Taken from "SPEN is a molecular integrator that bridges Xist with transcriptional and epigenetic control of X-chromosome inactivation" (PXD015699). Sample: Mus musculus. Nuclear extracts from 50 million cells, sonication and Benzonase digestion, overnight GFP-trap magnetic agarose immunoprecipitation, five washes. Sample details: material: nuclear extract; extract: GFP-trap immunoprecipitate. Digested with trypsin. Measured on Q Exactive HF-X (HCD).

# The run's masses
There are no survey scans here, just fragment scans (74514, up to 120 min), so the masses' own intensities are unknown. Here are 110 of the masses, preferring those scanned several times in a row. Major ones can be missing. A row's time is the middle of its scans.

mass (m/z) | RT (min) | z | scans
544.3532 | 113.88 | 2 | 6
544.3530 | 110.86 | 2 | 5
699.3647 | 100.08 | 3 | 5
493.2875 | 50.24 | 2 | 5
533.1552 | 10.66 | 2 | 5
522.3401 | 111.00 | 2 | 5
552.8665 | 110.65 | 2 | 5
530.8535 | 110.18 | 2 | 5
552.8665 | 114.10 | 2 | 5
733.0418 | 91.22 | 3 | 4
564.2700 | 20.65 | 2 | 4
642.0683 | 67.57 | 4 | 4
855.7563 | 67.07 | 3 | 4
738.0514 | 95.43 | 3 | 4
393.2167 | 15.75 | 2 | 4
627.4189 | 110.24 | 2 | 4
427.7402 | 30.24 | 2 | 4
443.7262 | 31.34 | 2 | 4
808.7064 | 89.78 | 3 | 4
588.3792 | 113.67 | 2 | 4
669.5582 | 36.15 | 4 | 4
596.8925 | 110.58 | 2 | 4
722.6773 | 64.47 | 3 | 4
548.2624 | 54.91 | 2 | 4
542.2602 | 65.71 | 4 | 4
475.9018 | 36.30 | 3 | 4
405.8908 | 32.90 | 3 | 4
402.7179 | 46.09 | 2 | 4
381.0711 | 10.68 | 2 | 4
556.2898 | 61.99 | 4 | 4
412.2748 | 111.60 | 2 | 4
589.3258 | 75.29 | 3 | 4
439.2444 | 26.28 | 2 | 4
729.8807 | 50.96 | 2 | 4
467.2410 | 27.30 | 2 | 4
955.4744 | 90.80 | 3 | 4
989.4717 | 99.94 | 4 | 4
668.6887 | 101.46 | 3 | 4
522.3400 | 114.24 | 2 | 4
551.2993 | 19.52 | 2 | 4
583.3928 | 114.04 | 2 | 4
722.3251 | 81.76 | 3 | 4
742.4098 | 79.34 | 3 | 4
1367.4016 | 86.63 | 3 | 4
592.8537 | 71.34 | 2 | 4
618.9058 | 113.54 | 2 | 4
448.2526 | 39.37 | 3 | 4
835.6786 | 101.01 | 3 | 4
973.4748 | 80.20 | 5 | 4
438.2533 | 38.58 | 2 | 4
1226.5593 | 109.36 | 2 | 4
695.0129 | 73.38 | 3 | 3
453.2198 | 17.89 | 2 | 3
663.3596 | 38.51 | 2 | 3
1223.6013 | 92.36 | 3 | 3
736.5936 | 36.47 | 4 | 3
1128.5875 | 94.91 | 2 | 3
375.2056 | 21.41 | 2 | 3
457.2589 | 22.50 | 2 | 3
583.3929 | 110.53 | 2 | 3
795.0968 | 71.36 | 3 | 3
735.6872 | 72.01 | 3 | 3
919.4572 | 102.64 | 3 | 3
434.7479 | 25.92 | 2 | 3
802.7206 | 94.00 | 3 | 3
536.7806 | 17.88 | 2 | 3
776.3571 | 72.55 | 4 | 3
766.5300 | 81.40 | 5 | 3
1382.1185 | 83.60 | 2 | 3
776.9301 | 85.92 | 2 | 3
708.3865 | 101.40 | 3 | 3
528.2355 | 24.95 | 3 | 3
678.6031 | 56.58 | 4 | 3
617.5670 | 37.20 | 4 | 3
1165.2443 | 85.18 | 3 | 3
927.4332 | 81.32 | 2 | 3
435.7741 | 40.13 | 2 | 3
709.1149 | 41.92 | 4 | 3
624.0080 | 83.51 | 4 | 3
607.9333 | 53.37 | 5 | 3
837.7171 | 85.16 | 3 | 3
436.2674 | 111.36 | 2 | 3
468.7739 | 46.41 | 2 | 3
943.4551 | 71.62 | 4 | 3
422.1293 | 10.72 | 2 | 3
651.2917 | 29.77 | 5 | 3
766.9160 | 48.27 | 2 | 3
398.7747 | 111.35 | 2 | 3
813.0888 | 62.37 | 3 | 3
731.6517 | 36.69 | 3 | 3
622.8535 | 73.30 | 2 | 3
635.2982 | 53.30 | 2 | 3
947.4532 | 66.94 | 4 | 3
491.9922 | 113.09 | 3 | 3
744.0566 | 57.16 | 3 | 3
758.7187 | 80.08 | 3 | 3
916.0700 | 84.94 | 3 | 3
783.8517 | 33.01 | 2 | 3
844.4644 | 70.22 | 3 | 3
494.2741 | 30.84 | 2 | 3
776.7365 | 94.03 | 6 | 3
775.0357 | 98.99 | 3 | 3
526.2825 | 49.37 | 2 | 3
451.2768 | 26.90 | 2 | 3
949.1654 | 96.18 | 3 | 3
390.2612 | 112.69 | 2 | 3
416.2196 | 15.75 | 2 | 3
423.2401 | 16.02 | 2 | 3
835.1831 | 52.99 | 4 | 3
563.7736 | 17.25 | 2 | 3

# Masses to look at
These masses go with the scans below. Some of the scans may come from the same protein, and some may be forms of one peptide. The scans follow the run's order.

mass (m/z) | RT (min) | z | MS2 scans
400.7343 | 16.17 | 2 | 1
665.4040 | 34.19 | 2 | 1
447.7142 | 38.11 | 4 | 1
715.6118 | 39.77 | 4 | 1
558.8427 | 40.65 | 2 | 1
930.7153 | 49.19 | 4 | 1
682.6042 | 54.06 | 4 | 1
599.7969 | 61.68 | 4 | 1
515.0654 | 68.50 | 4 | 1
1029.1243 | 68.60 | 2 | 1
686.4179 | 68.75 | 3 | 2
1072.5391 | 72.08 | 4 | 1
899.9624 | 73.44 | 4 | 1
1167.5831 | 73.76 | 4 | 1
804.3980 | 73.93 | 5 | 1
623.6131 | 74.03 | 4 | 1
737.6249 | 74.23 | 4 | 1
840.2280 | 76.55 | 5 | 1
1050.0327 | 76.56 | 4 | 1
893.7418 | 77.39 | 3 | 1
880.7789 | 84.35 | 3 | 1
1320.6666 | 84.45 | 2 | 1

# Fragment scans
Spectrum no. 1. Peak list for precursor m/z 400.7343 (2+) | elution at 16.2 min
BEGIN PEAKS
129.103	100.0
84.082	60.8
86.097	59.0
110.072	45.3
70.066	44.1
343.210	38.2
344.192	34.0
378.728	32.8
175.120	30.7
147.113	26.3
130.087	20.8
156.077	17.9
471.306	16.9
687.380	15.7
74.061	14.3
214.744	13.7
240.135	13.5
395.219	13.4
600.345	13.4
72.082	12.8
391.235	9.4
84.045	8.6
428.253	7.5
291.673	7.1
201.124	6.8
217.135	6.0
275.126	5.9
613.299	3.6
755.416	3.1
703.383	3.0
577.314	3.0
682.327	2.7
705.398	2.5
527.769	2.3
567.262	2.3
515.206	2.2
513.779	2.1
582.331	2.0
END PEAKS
Best candidate: LSEKPAR
Certainty: high
Other possibilities: -
Marked peaks:
70.066  immonium P
84.045  immonium E-H2O
84.082  immonium K-NH3
86.097  immonium L/I
175.120  y1
201.124  b2
291.673  y5-H2O²⁺
343.210  y3
344.192  y6²⁺
471.306  y4
582.331  y5-H2O
600.345  y5
687.380  y6

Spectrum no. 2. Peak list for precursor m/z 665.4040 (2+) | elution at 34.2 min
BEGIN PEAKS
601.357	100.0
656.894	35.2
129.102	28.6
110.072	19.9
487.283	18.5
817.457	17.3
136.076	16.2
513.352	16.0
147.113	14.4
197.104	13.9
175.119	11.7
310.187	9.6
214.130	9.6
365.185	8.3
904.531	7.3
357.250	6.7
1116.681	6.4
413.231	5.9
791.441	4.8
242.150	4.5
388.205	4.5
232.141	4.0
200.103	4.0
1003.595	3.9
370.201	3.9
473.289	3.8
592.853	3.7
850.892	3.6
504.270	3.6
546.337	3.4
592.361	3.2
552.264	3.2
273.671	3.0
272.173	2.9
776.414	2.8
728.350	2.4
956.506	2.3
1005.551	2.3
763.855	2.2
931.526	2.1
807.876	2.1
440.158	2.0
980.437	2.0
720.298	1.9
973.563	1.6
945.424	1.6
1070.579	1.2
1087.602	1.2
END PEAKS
Best candidate: GRLVLYDRPLK
Certainty: high
Other possibilities: -
Marked peaks:
129.102  y1-H2O
136.076  immonium Y
147.113  y1
197.104  b2-NH3
214.130  b2
310.187  b3-NH3
357.250  y3
487.283  b8²⁺
513.352  y4
656.894  p-NH3²⁺
791.441  y6
817.457  b7
904.531  y7
973.563  b8
1003.595  y8
1116.681  y9

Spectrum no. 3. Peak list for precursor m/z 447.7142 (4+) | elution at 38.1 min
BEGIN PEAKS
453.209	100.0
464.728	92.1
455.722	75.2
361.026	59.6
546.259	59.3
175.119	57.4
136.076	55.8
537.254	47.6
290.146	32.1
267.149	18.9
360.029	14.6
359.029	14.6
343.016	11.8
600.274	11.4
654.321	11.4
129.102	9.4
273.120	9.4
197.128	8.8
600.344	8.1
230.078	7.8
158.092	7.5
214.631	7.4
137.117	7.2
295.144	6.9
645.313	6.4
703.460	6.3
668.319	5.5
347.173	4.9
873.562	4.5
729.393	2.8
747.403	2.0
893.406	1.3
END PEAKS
Best candidate: ELERERDYPFYDR
Certainty: high
Other possibilities: -
Marked peaks:
136.076  immonium Y
158.092  y1-NH3
175.119  y1
273.120  y2-NH3
290.146  y2
453.209  y3
455.722  b7-H2O²⁺
464.728  b7²⁺
537.254  b8-H2O²⁺
546.259  b8²⁺
600.274  y4
668.319  b10²⁺

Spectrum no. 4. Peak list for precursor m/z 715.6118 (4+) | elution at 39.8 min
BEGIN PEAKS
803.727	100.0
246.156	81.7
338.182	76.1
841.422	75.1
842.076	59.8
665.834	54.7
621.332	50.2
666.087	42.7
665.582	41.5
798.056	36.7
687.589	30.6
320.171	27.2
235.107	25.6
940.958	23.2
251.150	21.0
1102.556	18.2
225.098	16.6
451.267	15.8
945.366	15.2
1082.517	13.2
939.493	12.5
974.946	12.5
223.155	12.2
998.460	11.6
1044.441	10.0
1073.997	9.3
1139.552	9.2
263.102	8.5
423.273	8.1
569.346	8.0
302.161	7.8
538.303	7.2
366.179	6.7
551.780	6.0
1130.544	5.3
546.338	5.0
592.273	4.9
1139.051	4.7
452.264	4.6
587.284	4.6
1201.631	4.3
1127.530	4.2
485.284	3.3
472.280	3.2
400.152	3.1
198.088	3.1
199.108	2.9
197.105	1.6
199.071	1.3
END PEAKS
Best candidate: ISHLSGSGSGDERVAFVNFRRPEDAR
Certainty: low
Other possibilities: -
Marked peaks:
197.105  SH-CO internal
223.155  HL-CO internal
225.098  SH internal
246.156  y2
251.150  HL internal
320.171  b3-H2O
338.182  b3
423.273  a4
451.267  b4
538.303  b5
587.284  y5
621.332  y15³⁺
665.582  y24⁴⁺
665.834  y24⁴⁺ M+1
666.087  y24⁴⁺ M+2
803.727  y22³⁺
841.422  y23³⁺
998.460  b11
Likely co-fragmented peptide: HYNEEGSQVYNDAHILEK, charge 3, m/z 716.00; its peaks: y8 939.493, b8 945.366, b9 1044.441, y9 1102.556

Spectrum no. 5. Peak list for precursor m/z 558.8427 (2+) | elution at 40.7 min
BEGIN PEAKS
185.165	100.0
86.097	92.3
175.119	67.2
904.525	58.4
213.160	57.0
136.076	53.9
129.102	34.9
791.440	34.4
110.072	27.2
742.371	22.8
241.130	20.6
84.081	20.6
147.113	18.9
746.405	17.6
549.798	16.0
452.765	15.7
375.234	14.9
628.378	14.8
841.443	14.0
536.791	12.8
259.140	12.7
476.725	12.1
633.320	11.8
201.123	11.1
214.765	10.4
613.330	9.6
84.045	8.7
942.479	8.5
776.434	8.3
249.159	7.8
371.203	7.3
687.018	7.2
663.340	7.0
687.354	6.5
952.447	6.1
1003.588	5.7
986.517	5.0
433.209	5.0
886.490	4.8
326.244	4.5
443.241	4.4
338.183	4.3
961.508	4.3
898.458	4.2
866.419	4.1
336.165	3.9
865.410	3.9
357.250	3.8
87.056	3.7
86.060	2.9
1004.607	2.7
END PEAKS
Compared with scan 2, the neutral mass is about 213.12 Da lighter. The peaks in common include scan 2's y1, y3, y6, y7 and y8.
Best candidate: LVLYDRPLK
Certainty: high
Other possibilities: -
Marked peaks:
84.081  immonium K-NH3
86.097  immonium L/I
129.102  y1-H2O
136.076  immonium Y
147.113  y1
185.165  a2
213.160  b2
326.244  b3
357.250  y3
452.765  y7²⁺
628.378  y5
791.440  y6
904.525  y7
1003.588  y8

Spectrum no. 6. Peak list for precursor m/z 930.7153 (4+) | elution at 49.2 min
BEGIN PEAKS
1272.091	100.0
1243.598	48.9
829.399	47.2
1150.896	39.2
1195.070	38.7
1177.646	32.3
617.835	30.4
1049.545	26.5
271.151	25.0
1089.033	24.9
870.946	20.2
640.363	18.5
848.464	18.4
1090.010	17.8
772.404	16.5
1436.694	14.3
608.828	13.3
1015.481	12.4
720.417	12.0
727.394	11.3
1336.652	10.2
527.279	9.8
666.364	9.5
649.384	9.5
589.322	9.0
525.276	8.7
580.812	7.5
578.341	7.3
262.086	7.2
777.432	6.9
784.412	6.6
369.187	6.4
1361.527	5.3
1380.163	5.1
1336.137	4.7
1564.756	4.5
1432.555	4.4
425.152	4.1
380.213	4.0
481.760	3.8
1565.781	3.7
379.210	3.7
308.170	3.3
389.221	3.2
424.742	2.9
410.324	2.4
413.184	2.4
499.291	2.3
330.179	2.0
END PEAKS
Best candidate: NRPPLAAGANSKGPPDFSSDEEREPTPVLGSGASVGR
Certainty: fairly high
Other possibilities: -
Marked peaks:
271.151  b2
308.170  y7-H2O²⁺
330.179  NSK internal
380.213  b8-H2O²⁺
389.221  b8²⁺
424.742  b9²⁺
481.760  b10²⁺
525.276  b11²⁺
578.341  b5
580.812  b12-NH3²⁺
589.322  b12²⁺
608.828  b13-H2O²⁺
617.835  b13²⁺
649.384  b6
666.364  b14²⁺
720.417  b7
772.404  b16²⁺
777.432  b8
829.399  y24³⁺
848.464  b9
870.946  y17²⁺
1015.481  y20²⁺
1049.545  b11
1089.033  y21²⁺
1177.646  b12
1195.070  y23²⁺
1243.598  y24²⁺
1272.091  y25²⁺
1336.137  y26²⁺
1436.694  y28²⁺

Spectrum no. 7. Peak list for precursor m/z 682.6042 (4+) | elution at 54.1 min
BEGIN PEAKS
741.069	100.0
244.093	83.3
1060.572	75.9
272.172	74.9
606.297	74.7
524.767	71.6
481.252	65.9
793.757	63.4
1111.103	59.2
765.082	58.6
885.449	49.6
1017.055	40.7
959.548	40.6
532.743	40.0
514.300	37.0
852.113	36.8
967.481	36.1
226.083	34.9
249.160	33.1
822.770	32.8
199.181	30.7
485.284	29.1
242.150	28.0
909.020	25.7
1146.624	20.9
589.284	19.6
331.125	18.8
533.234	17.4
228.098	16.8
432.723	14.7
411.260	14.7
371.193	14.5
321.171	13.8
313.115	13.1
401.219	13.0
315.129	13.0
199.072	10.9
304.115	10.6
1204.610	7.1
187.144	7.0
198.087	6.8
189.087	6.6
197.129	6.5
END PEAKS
Best candidate: SSSSSATSDTAASTQRPLRNLVSYLK
Certainty: fairly high
Other possibilities: -
Marked peaks:
244.093  b3-H2O
304.115  TSD internal
331.125  b4-H2O
741.069  y20³⁺
793.757  y22³⁺
822.770  y23³⁺
909.020  y16²⁺
959.548  y17²⁺
1017.055  y18²⁺
1060.572  y19²⁺
1111.103  y20²⁺
1146.624  y21²⁺

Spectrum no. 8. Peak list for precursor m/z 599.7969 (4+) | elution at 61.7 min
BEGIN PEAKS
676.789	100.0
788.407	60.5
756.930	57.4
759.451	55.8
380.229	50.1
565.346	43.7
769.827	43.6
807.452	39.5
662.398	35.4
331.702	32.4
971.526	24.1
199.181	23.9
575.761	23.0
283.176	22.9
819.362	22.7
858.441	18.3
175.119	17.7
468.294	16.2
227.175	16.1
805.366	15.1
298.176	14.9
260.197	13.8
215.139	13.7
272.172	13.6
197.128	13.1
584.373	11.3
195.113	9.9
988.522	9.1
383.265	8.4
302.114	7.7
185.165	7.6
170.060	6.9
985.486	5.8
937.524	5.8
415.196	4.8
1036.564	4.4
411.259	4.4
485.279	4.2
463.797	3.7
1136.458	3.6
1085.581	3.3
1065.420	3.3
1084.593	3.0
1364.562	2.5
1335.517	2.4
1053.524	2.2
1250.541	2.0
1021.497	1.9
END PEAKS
Best candidate: DRDRDLYTDSDWVPPPPPVR
Certainty: fairly high
Other possibilities: -
Marked peaks:
175.119  y1
195.113  PP internal
197.128  VP internal
283.176  y5²⁺
302.114  DW internal
331.702  y6²⁺
380.229  y7²⁺
468.294  y4
565.346  y5
575.761  b9²⁺
662.398  y6
676.789  b11²⁺
759.451  y7
769.827  b12²⁺
819.362  b13²⁺

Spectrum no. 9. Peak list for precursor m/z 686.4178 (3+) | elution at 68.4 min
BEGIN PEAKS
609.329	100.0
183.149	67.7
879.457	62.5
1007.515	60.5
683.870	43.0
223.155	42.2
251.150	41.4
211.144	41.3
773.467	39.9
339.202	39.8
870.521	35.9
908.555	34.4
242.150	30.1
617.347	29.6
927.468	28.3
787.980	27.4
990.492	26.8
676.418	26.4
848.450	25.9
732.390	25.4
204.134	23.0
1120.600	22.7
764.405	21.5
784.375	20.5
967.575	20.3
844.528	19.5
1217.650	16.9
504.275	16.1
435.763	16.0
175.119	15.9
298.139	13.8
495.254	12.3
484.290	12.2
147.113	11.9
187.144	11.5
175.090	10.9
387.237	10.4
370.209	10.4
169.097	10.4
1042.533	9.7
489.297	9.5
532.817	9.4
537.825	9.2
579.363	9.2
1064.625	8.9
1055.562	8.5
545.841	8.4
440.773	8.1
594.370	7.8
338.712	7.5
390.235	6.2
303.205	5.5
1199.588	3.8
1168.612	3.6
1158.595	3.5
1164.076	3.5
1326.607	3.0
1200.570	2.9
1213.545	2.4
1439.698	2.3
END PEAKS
Best candidate: LQQLALGRLPPPPPPPLPR
Certainty: high
Other possibilities: -
Marked peaks:
175.119  y1
242.150  b2
338.712  y6²⁺
370.209  b3
387.237  y7²⁺
435.763  y8²⁺
440.773  b8²⁺
484.290  y9²⁺
532.817  y10²⁺
545.841  b10²⁺
579.363  y5
594.370  b11²⁺
676.418  y6
773.467  y7
787.980  y15²⁺
844.528  y16²⁺
870.521  y8
908.555  y17²⁺
967.575  y9
1064.625  y10
Likely co-fragmented peptide: GVPLQFDINSVGK, charge 2, m/z 687.38; its peaks: y1 147.113, y2 204.134, y3 303.205, y4 390.235, y5 504.275, y7 732.390, y8 879.457, y9 1007.515, y10 1120.600, y11 1217.650

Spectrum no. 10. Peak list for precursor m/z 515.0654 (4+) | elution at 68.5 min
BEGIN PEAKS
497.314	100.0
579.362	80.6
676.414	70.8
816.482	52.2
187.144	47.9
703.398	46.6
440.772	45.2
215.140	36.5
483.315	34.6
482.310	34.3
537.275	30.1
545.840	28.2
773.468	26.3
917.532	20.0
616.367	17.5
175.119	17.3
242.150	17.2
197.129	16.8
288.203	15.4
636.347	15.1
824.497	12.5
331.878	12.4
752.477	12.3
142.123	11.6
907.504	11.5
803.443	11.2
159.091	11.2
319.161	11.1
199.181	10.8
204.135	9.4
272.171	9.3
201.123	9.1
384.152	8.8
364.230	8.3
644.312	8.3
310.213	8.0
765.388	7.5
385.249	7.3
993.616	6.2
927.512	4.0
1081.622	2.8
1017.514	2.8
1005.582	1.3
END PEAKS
The same neutral mass as scan 9, at another charge and at about the same time. The peaks in common include scan 9's b2, b8²⁺, b10²⁺, y1, y5, y6 and y7.
Best candidate: LQQLALGRLPPPPPPPLPR
Certainty: high
Other possibilities: -
Marked peaks:
175.119  y1
242.150  b2
272.171  y2
440.772  b8²⁺
482.310  y4
497.314  b9²⁺
545.840  b10²⁺
579.362  y5
676.414  y6
773.468  y7
993.616  b9
Likely co-fragmented peptide: LTLSALLDGK, charge 2, m/z 515.81; its peaks: y2 204.135, b2 215.140, y3 319.161, y6 616.367, y7 703.398, y8 816.482, y9 917.532

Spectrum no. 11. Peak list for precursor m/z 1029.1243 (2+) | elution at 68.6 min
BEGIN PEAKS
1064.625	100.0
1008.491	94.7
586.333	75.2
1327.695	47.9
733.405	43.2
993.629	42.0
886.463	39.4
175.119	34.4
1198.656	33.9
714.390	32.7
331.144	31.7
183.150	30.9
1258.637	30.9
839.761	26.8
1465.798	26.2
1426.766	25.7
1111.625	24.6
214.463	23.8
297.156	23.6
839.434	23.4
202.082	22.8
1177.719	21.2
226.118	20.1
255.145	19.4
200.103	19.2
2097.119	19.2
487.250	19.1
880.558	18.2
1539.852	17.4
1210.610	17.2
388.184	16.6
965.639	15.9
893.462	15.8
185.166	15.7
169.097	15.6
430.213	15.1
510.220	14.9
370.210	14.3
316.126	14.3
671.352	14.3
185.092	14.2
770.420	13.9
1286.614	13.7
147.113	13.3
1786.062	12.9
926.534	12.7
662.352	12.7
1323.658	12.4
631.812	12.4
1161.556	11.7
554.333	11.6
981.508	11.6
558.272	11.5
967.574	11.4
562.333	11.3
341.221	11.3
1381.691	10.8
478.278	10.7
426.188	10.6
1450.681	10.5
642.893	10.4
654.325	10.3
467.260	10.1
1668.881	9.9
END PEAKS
Same neutral mass as scan 9, at another charge and at about the same time. Recurring here: scan 9's b3, y1, y9 and y10.
Best candidate: LQQLALGRLPPPPPPPLPR
Certainty: fairly high
Other possibilities: -
Marked peaks:
175.119  y1
255.145  y2-NH3
370.210  b3
554.333  b5
562.333  y5-NH3
642.893  b12²⁺
967.574  y9
993.629  b9
1064.625  y10
1177.719  y11
1786.062  b17

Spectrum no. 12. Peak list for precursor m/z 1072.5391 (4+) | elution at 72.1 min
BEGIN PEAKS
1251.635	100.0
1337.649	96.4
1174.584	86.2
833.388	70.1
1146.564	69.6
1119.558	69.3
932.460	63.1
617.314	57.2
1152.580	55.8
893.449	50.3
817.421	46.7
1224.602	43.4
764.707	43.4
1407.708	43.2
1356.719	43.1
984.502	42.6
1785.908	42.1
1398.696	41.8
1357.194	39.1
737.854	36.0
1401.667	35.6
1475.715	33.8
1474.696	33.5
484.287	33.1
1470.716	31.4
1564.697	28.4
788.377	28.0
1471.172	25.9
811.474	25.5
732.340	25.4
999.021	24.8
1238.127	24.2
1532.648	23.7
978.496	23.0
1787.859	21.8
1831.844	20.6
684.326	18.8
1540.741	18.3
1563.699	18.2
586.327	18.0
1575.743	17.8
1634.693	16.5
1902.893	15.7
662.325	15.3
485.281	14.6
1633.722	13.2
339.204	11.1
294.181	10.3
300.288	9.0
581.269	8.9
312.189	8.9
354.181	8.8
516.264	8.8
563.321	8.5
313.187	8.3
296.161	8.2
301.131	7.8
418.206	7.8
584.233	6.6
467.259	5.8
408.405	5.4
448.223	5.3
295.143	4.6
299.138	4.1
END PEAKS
Best candidate: LRVDFADTEHRYQQQYLQPLPLTHYELVTDTFGHR
Certainty: fairly high
Other possibilities: -
Marked peaks:
294.181  PLT-H2O internal
301.131  HY internal
312.189  PLT internal
339.204  LQP internal
467.259  b4-NH3
484.287  b4
516.264  y4
617.314  y5
662.325  b11-NH3²⁺
684.326  b16³⁺
732.340  y6
737.854  y12²⁺
764.707  b18³⁺
788.377  y13²⁺
817.421  b7
833.388  y7
893.449  y15²⁺
932.460  y8
1146.564  b18²⁺
1174.584  y10
1251.635  b20²⁺
1337.649  y11
1356.719  b22²⁺
1398.696  b23-NH3²⁺
1474.696  y12
1575.743  y13
1785.908  y15

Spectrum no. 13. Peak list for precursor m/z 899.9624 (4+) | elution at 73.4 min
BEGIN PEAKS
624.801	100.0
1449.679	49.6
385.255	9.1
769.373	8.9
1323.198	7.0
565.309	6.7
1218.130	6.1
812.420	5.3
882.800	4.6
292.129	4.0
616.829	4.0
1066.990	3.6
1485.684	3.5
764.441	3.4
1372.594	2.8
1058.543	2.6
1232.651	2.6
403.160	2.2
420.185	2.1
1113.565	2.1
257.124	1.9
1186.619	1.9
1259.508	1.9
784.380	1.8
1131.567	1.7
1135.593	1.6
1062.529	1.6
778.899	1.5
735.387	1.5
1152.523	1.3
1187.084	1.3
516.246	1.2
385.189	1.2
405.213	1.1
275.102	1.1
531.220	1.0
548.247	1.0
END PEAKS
Best candidate: YQQQYLQPLPLTHYELVTDTFGHRAPDPLR
Certainty: low
Other possibilities: -
Marked peaks:
275.102  b2-NH3
292.129  b2
385.255  y3
403.160  b3-NH3
420.185  b3
531.220  b4-NH3
548.247  b4
812.420  y21³⁺
1062.529  y18²⁺
1218.130  y21²⁺
1323.198  y23²⁺

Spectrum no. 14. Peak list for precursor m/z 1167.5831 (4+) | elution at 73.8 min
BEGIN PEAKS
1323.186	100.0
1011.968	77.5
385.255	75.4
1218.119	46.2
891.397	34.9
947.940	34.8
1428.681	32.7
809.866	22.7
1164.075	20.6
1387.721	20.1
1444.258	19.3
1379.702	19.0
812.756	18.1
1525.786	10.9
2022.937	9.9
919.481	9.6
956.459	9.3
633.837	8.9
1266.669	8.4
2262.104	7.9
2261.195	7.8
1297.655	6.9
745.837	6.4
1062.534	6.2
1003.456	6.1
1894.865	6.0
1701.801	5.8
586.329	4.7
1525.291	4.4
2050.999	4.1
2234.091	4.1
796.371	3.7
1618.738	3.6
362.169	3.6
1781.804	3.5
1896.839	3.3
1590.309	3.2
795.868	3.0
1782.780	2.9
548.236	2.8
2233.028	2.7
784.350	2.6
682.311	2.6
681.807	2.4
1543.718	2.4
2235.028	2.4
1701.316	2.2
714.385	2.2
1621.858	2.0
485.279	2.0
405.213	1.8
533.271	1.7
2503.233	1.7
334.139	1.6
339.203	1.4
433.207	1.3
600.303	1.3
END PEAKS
Best candidate: VDFADTEHRYQQQYLQPLPLTHYELVTDTFGHRAPDPLR
Certainty: fairly high
Other possibilities: -
Marked peaks:
334.139  DFA internal
339.203  LQP internal
362.169  b3
385.255  y3
405.213  a4
433.207  b4
533.271  QQYL internal
548.236  b5
633.837  y11²⁺
681.807  b11²⁺
682.311  b11²⁺ M+1
745.837  b12²⁺
809.866  b13²⁺
891.397  b14²⁺
947.940  b15²⁺
1003.456  b16-NH3²⁺
1011.968  b16²⁺
1062.534  y18²⁺
1218.119  y21²⁺
1266.669  y11
1323.186  y23²⁺
1525.291  y26²⁺
1525.786  y26²⁺ M+1
1618.738  b13
1701.316  b28²⁺
1781.804  b14
1894.865  b15
2022.937  b16

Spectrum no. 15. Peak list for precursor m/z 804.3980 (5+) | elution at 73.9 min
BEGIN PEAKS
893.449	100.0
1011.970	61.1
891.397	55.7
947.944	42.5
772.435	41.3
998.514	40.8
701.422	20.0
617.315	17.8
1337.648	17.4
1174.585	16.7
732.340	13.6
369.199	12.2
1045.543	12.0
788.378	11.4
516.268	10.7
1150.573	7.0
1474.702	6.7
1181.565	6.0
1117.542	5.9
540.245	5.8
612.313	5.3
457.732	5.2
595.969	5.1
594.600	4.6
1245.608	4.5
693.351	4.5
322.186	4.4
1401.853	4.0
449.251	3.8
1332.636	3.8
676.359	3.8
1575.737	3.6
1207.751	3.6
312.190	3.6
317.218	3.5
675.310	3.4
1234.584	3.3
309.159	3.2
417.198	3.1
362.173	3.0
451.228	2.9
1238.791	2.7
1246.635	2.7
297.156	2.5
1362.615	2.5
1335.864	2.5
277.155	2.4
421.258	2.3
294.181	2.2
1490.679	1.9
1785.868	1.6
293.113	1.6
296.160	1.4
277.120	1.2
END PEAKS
Against scan 12, this peptide measures about 269.17 Da lighter. The peaks in common include scan 12's y4, y5, y6, y10, y11, y12, y13²⁺ and y15²⁺. Moved by the same mass, divided by the ion's charge: scan 12's b16³⁺ to 594.600 (b14³⁺ here), b18²⁺ to 1011.970 (b16²⁺ here).
Best candidate: VDFADTEHRYQQQYLQPLPLTHYELVTDTFGHR
Certainty: high
Other possibilities: -
Marked peaks:
277.155  YL internal
293.113  YE internal
294.181  PLT-H2O internal
309.159  y5²⁺
312.190  PLT internal
362.173  b3
369.199  y3
417.198  y7²⁺
449.251  PLTH internal
457.732  y8-H2O²⁺
516.268  y4
540.245  b13³⁺
594.600  b14³⁺
595.969  y15³⁺
612.313  PLTHY internal
617.315  y5
732.340  y6
788.378  y13²⁺
891.397  b14²⁺
893.449  y15²⁺
947.944  b15²⁺
998.514  y17²⁺
1011.970  b16²⁺
1045.543  y9
1174.585  y10
1332.636  b22-NH3²⁺
1337.648  y11
1362.615  b11
1474.702  y12
1490.679  b12

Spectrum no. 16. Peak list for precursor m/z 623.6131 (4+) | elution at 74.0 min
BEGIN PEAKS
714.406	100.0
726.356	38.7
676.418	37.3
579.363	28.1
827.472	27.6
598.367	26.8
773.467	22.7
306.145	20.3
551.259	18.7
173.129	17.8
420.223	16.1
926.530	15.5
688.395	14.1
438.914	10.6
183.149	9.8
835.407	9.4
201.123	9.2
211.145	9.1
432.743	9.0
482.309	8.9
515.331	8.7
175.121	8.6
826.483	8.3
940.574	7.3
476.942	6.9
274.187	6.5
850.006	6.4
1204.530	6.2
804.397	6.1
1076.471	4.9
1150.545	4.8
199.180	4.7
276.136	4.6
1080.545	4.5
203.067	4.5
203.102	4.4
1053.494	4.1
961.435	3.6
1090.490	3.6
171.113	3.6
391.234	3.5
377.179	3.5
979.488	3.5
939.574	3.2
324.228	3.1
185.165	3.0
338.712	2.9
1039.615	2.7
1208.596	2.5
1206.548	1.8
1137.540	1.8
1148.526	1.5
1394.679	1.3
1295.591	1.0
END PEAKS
Relative to scan 10, this peptide measures about 434.19 Da heavier. The peaks in common include that scan's y1, y4, y5, y6 and y7. Moved by the same mass, divided by the ion's charge: that scan's b9²⁺ to 714.406 (b12²⁺ here).
Best candidate: DYRLQQLALGRLPPPPPPPLPR
Certainty: fairly high
Other possibilities: -
Marked peaks:
175.121  y1
338.712  y6²⁺
438.914  b11³⁺
482.309  y4
579.363  y5
676.418  y6
714.406  b12²⁺
773.467  y7
804.397  b6

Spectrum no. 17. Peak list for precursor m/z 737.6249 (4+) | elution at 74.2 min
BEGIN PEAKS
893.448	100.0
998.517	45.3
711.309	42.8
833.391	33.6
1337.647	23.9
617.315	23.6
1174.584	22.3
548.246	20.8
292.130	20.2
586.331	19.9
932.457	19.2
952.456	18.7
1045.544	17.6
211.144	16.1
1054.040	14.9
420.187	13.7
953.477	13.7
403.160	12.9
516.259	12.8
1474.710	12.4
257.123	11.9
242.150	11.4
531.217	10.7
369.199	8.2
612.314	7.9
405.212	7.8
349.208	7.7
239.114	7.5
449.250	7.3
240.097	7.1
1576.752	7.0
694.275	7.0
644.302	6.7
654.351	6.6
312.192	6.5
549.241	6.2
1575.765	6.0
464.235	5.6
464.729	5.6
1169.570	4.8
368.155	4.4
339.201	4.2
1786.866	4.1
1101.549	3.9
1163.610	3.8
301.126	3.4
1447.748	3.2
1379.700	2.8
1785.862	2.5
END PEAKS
Compared with scan 15, this peptide measures about 1070.48 Da lighter. The peaks in common include scan 15's y3, y5, y9, y10, y11, y12, y15²⁺ and y17²⁺. Shifted by that mass: that scan's b11 to 292.130 (b2 here), b12 to 420.187 (b3 here).
Best candidate: YQQQYLQPLPLTHYELVTDTFGHR
Certainty: high
Other possibilities: -
Marked peaks:
211.144  PL internal
239.114  TH internal
242.150  LQ internal
257.123  QQ internal
292.130  b2
312.192  PLT internal
339.201  LQP internal
369.199  y3
403.160  b3-NH3
405.212  QYL internal
420.187  b3
449.250  PLTH internal
531.217  b4-NH3
548.246  b4
612.314  PLTHY internal
617.315  y5
694.275  b5-NH3
711.309  b5
833.391  y7
893.448  y15²⁺
932.457  y8
952.456  b7
998.517  y17²⁺
1045.544  y9
1054.040  y18-NH3²⁺
1174.584  y10
1337.647  y11
1474.710  y12
1575.765  y13

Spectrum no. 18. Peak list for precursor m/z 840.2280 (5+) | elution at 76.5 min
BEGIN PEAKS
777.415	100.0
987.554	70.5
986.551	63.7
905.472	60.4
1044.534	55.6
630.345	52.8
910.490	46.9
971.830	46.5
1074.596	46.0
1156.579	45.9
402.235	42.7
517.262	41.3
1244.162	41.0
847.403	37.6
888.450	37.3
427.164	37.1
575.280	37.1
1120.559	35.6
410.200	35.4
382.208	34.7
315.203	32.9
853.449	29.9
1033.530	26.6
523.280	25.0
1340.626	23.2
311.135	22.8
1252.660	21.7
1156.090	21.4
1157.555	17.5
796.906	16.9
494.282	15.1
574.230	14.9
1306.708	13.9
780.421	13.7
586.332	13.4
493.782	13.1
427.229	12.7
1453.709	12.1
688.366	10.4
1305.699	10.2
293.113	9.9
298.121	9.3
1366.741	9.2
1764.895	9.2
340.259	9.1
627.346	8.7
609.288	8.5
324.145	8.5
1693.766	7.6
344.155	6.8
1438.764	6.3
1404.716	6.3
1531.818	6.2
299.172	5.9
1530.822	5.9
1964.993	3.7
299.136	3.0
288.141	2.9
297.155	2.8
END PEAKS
Best candidate: QAAGVISLPVGGNKDKENTGVLHAFPPCEFSQQFLDSPAK
Certainty: fairly high
Other possibilities: -
Marked peaks:
298.121  PPC internal
299.172  AAGV internal
311.135  b4-NH3
315.203  y3
344.155  SQQ internal
402.235  y4
410.200  b5-NH3
427.164  PPCE internal
427.229  b5
517.262  y5
574.230  PPCEF internal
627.346  b7
630.345  y6
777.415  y7
847.403  y15²⁺
888.450  y8-NH3
905.472  y8
1033.530  y9
1120.559  y10
1244.162  b25-NH3²⁺
1252.660  b25²⁺

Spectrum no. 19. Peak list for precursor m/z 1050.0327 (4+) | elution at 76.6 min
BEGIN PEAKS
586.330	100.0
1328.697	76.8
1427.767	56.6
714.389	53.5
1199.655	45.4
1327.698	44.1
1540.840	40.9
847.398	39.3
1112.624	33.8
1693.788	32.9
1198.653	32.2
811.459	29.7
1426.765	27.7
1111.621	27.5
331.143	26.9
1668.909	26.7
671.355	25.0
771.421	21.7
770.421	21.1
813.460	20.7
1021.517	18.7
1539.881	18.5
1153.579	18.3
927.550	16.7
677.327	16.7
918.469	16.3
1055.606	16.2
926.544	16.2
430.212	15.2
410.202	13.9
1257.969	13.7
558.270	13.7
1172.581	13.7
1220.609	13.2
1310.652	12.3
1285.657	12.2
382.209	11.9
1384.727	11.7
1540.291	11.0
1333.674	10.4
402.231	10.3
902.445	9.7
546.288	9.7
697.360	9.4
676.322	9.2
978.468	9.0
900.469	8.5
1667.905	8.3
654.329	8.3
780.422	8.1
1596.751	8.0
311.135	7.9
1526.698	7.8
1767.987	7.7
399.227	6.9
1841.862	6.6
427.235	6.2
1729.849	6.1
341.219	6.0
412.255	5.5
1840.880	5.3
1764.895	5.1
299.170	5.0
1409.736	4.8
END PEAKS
The same neutral mass as scan 18, at another charge and at about the same time. Shared peaks include that scan's b5, y4 and y15²⁺.
Best candidate: QAAGVISLPVGGNKDKENTGVLHAFPPCEFSQQFLDSPAK
Certainty: low
Other possibilities: -
Marked peaks:
311.135  b4-NH3
402.231  y4
410.202  b5-NH3
427.235  b5
847.398  y15²⁺
1596.751  y14
1693.788  y15
1840.880  y16

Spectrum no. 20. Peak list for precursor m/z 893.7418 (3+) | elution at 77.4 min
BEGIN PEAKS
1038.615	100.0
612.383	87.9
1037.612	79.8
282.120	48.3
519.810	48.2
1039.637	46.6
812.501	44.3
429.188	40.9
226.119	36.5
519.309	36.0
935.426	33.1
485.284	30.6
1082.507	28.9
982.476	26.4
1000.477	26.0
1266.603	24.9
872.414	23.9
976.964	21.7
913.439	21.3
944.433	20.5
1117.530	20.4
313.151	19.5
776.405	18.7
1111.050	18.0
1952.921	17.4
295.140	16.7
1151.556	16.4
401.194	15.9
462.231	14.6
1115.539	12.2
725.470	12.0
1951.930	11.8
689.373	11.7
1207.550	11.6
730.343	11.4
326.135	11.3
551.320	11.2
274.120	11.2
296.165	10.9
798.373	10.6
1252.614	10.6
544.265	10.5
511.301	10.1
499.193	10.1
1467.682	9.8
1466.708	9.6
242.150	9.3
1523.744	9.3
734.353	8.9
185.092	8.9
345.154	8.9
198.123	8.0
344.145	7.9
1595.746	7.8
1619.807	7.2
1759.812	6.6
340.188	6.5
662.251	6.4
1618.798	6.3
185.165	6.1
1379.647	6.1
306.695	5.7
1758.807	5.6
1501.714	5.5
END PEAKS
Best candidate: GDSWAYIQYESLDAAHAAWTHMR
Certainty: high
Other possibilities: -
Marked peaks:
401.194  y6²⁺
499.193  b5-H2O
544.265  y4
662.251  b6-H2O
730.343  y5
798.373  y14²⁺
872.414  y7
935.426  y16-NH3²⁺
1000.477  y17²⁺
1117.530  y19²⁺
1151.556  y10
1379.647  y12
1466.708  y13
1595.746  y14
1758.807  y15
1759.812  y15 M+1
Likely co-fragmented peptide: SGHFPWTVPSQEYSHPLPPTPSVPQSLPGLAVR, charge 4, m/z 892.21; its peaks: b3 282.120, b4 429.188, y6 612.383, y7 725.470, y8 812.501, y10 1037.612

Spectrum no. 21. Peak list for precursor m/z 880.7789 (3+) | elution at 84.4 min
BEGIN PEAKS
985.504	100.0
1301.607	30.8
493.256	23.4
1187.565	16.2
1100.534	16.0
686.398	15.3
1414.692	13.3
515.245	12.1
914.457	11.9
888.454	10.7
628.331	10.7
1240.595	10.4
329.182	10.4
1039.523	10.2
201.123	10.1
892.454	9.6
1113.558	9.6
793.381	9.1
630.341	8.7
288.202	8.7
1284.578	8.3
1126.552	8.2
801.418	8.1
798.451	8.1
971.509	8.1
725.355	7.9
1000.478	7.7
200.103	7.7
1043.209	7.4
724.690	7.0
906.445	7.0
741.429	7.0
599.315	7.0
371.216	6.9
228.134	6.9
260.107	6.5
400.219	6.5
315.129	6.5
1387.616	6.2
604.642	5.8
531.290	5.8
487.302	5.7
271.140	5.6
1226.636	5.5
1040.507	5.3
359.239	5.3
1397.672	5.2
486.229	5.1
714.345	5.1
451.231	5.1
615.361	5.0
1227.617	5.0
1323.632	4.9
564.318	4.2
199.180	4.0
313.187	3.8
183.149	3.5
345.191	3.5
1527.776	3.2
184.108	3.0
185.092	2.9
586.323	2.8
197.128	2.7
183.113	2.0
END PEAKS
Best candidate: SLQADISQAAQIINSDPSDAQQALR
Certainty: high
Other possibilities: -
Marked peaks:
183.113  b2-H2O
185.092  PS internal
200.103  QA internal
201.123  b2
228.134  IN internal
271.140  QAA internal
288.202  y2
313.187  LQA internal
315.129  QAD internal
329.182  b3
359.239  y3
400.219  b4
487.302  y4
493.256  y9²⁺
515.245  b5
615.361  y5
628.331  b6
686.398  y6
801.418  y7
888.454  y8
914.457  b9
985.504  b10
1100.534  y10
1113.558  b11
1187.565  y11
1226.636  b12
1284.578  y12-NH3
1301.607  y12
1397.672  y13-NH3
1414.692  y13
1527.776  y14

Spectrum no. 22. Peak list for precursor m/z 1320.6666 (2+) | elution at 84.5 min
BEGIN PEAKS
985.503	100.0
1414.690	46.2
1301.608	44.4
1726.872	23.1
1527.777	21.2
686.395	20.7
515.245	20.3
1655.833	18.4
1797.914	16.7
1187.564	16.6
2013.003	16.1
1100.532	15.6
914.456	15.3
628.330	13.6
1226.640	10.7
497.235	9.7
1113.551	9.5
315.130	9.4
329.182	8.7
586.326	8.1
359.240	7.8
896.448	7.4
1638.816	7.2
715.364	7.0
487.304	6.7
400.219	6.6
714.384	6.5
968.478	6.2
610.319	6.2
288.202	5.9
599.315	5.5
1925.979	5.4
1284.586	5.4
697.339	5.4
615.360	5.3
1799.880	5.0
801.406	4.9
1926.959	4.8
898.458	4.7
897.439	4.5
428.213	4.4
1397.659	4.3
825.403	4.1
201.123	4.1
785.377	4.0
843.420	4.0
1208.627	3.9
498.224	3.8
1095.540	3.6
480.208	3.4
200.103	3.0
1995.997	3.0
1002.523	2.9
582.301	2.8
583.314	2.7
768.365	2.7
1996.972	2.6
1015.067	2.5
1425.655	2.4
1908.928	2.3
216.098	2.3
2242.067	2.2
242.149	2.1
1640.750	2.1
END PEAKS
The same neutral mass as scan 21, in a different charge state and at about the same time. Shared peaks include that scan's y4, y5, y6, y10, y11, y12, y13 and y14.
Best candidate: SLQADISQAAQIINSDPSDAQQALR
Certainty: high
Other possibilities: -
Marked peaks:
200.103  QA internal
201.123  b2
216.098  SQ internal
242.149  LQ internal
288.202  y2
315.130  QAD internal
329.182  b3
359.240  y3
400.219  b4
428.213  LQAD internal
487.304  y4
497.235  b5-H2O
498.224  b5-NH3
515.245  b5
610.319  b6-H2O
615.360  y5
628.330  b6
686.395  y6
715.364  b7
825.403  b8-H2O
843.420  b8
896.448  b9-H2O
897.439  b9-NH3
914.456  b9
985.503  b10
1095.540  b11-H2O
1100.532  y10
1113.551  b11
1187.564  y11
1208.627  b12-H2O
1226.640  b12
1284.586  y12-NH3
1301.608  y12
1397.659  y13-NH3
1414.690  y13
1527.777  y14
1655.833  b16
1726.872  y16
1797.914  y17
1908.928  y18-NH3
1925.979  y18
2013.003  y19

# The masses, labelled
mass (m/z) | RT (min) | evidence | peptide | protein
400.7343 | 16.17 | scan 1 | LSEKPAR | Tmpo
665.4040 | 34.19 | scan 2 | GRLVLYDRPLK | Rbm15
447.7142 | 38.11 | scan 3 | ELERERDYPFYDR | Rbm15
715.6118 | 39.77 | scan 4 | ISHLSGSGSGDERVAFVNFRRPEDAR (uncertain) | Rbm15, if the peptide is right
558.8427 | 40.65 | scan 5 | LVLYDRPLK | Rbm15
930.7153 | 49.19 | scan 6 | NRPPLAAGANSKGPPDFSSDEEREPTPVLGSGASVGR | Tmpo
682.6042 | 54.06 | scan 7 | SSSSSATSDTAASTQRPLRNLVSYLK | Rbm15
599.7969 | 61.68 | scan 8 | DRDRDLYTDSDWVPPPPPVR | Rbm15
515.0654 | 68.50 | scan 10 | LQQLALGRLPPPPPPPLPR | Rbm15
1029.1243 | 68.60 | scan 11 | LQQLALGRLPPPPPPPLPR | Rbm15
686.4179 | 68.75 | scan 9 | LQQLALGRLPPPPPPPLPR | Rbm15
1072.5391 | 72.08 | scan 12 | LRVDFADTEHRYQQQYLQPLPLTHYELVTDTFGHR | Rbm15
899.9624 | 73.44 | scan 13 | YQQQYLQPLPLTHYELVTDTFGHRAPDPLR (uncertain) | Rbm15, if the peptide is right
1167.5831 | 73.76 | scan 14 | VDFADTEHRYQQQYLQPLPLTHYELVTDTFGHRAPDPLR | Rbm15
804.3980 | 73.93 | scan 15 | VDFADTEHRYQQQYLQPLPLTHYELVTDTFGHR | Rbm15
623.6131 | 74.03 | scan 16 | DYRLQQLALGRLPPPPPPPLPR | Rbm15
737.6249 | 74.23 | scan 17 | YQQQYLQPLPLTHYELVTDTFGHR | Rbm15
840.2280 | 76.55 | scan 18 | QAAGVISLPVGGNKDKENTGVLHAFPPCEFSQQFLDSPAK | Rbm15
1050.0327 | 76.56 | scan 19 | QAAGVISLPVGGNKDKENTGVLHAFPPCEFSQQFLDSPAK (uncertain) | Rbm15, if the peptide is right
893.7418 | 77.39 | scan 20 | GDSWAYIQYESLDAAHAAWTHMR | Rbm15
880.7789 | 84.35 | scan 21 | SLQADISQAAQIINSDPSDAQQALR | Tmpo
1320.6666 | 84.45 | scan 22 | SLQADISQAAQIINSDPSDAQQALR | Tmpo

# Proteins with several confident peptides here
- Scans 1, 6, 21 and 22: 3 peptides of Lamina-associated polypeptide 2, isoforms alpha/zeta (Tmpo, Q61033). These scans cover residues 49-85, 430-436 and 591-615 of its 693 residues.
- Scans 2, 3, 5, 7, 8, 9, 10, 11, 12, 14, 15, 16, 17, 18 and 20: 13 peptides of RNA-binding protein 15 (Rbm15, Q0VBL3). These scans cover residues 235-245, 303-337, 488-510, 521-561, 574-593, 872-897 and 900-939 of its 962 residues. Scans 4, 13 and 19 may belong here too.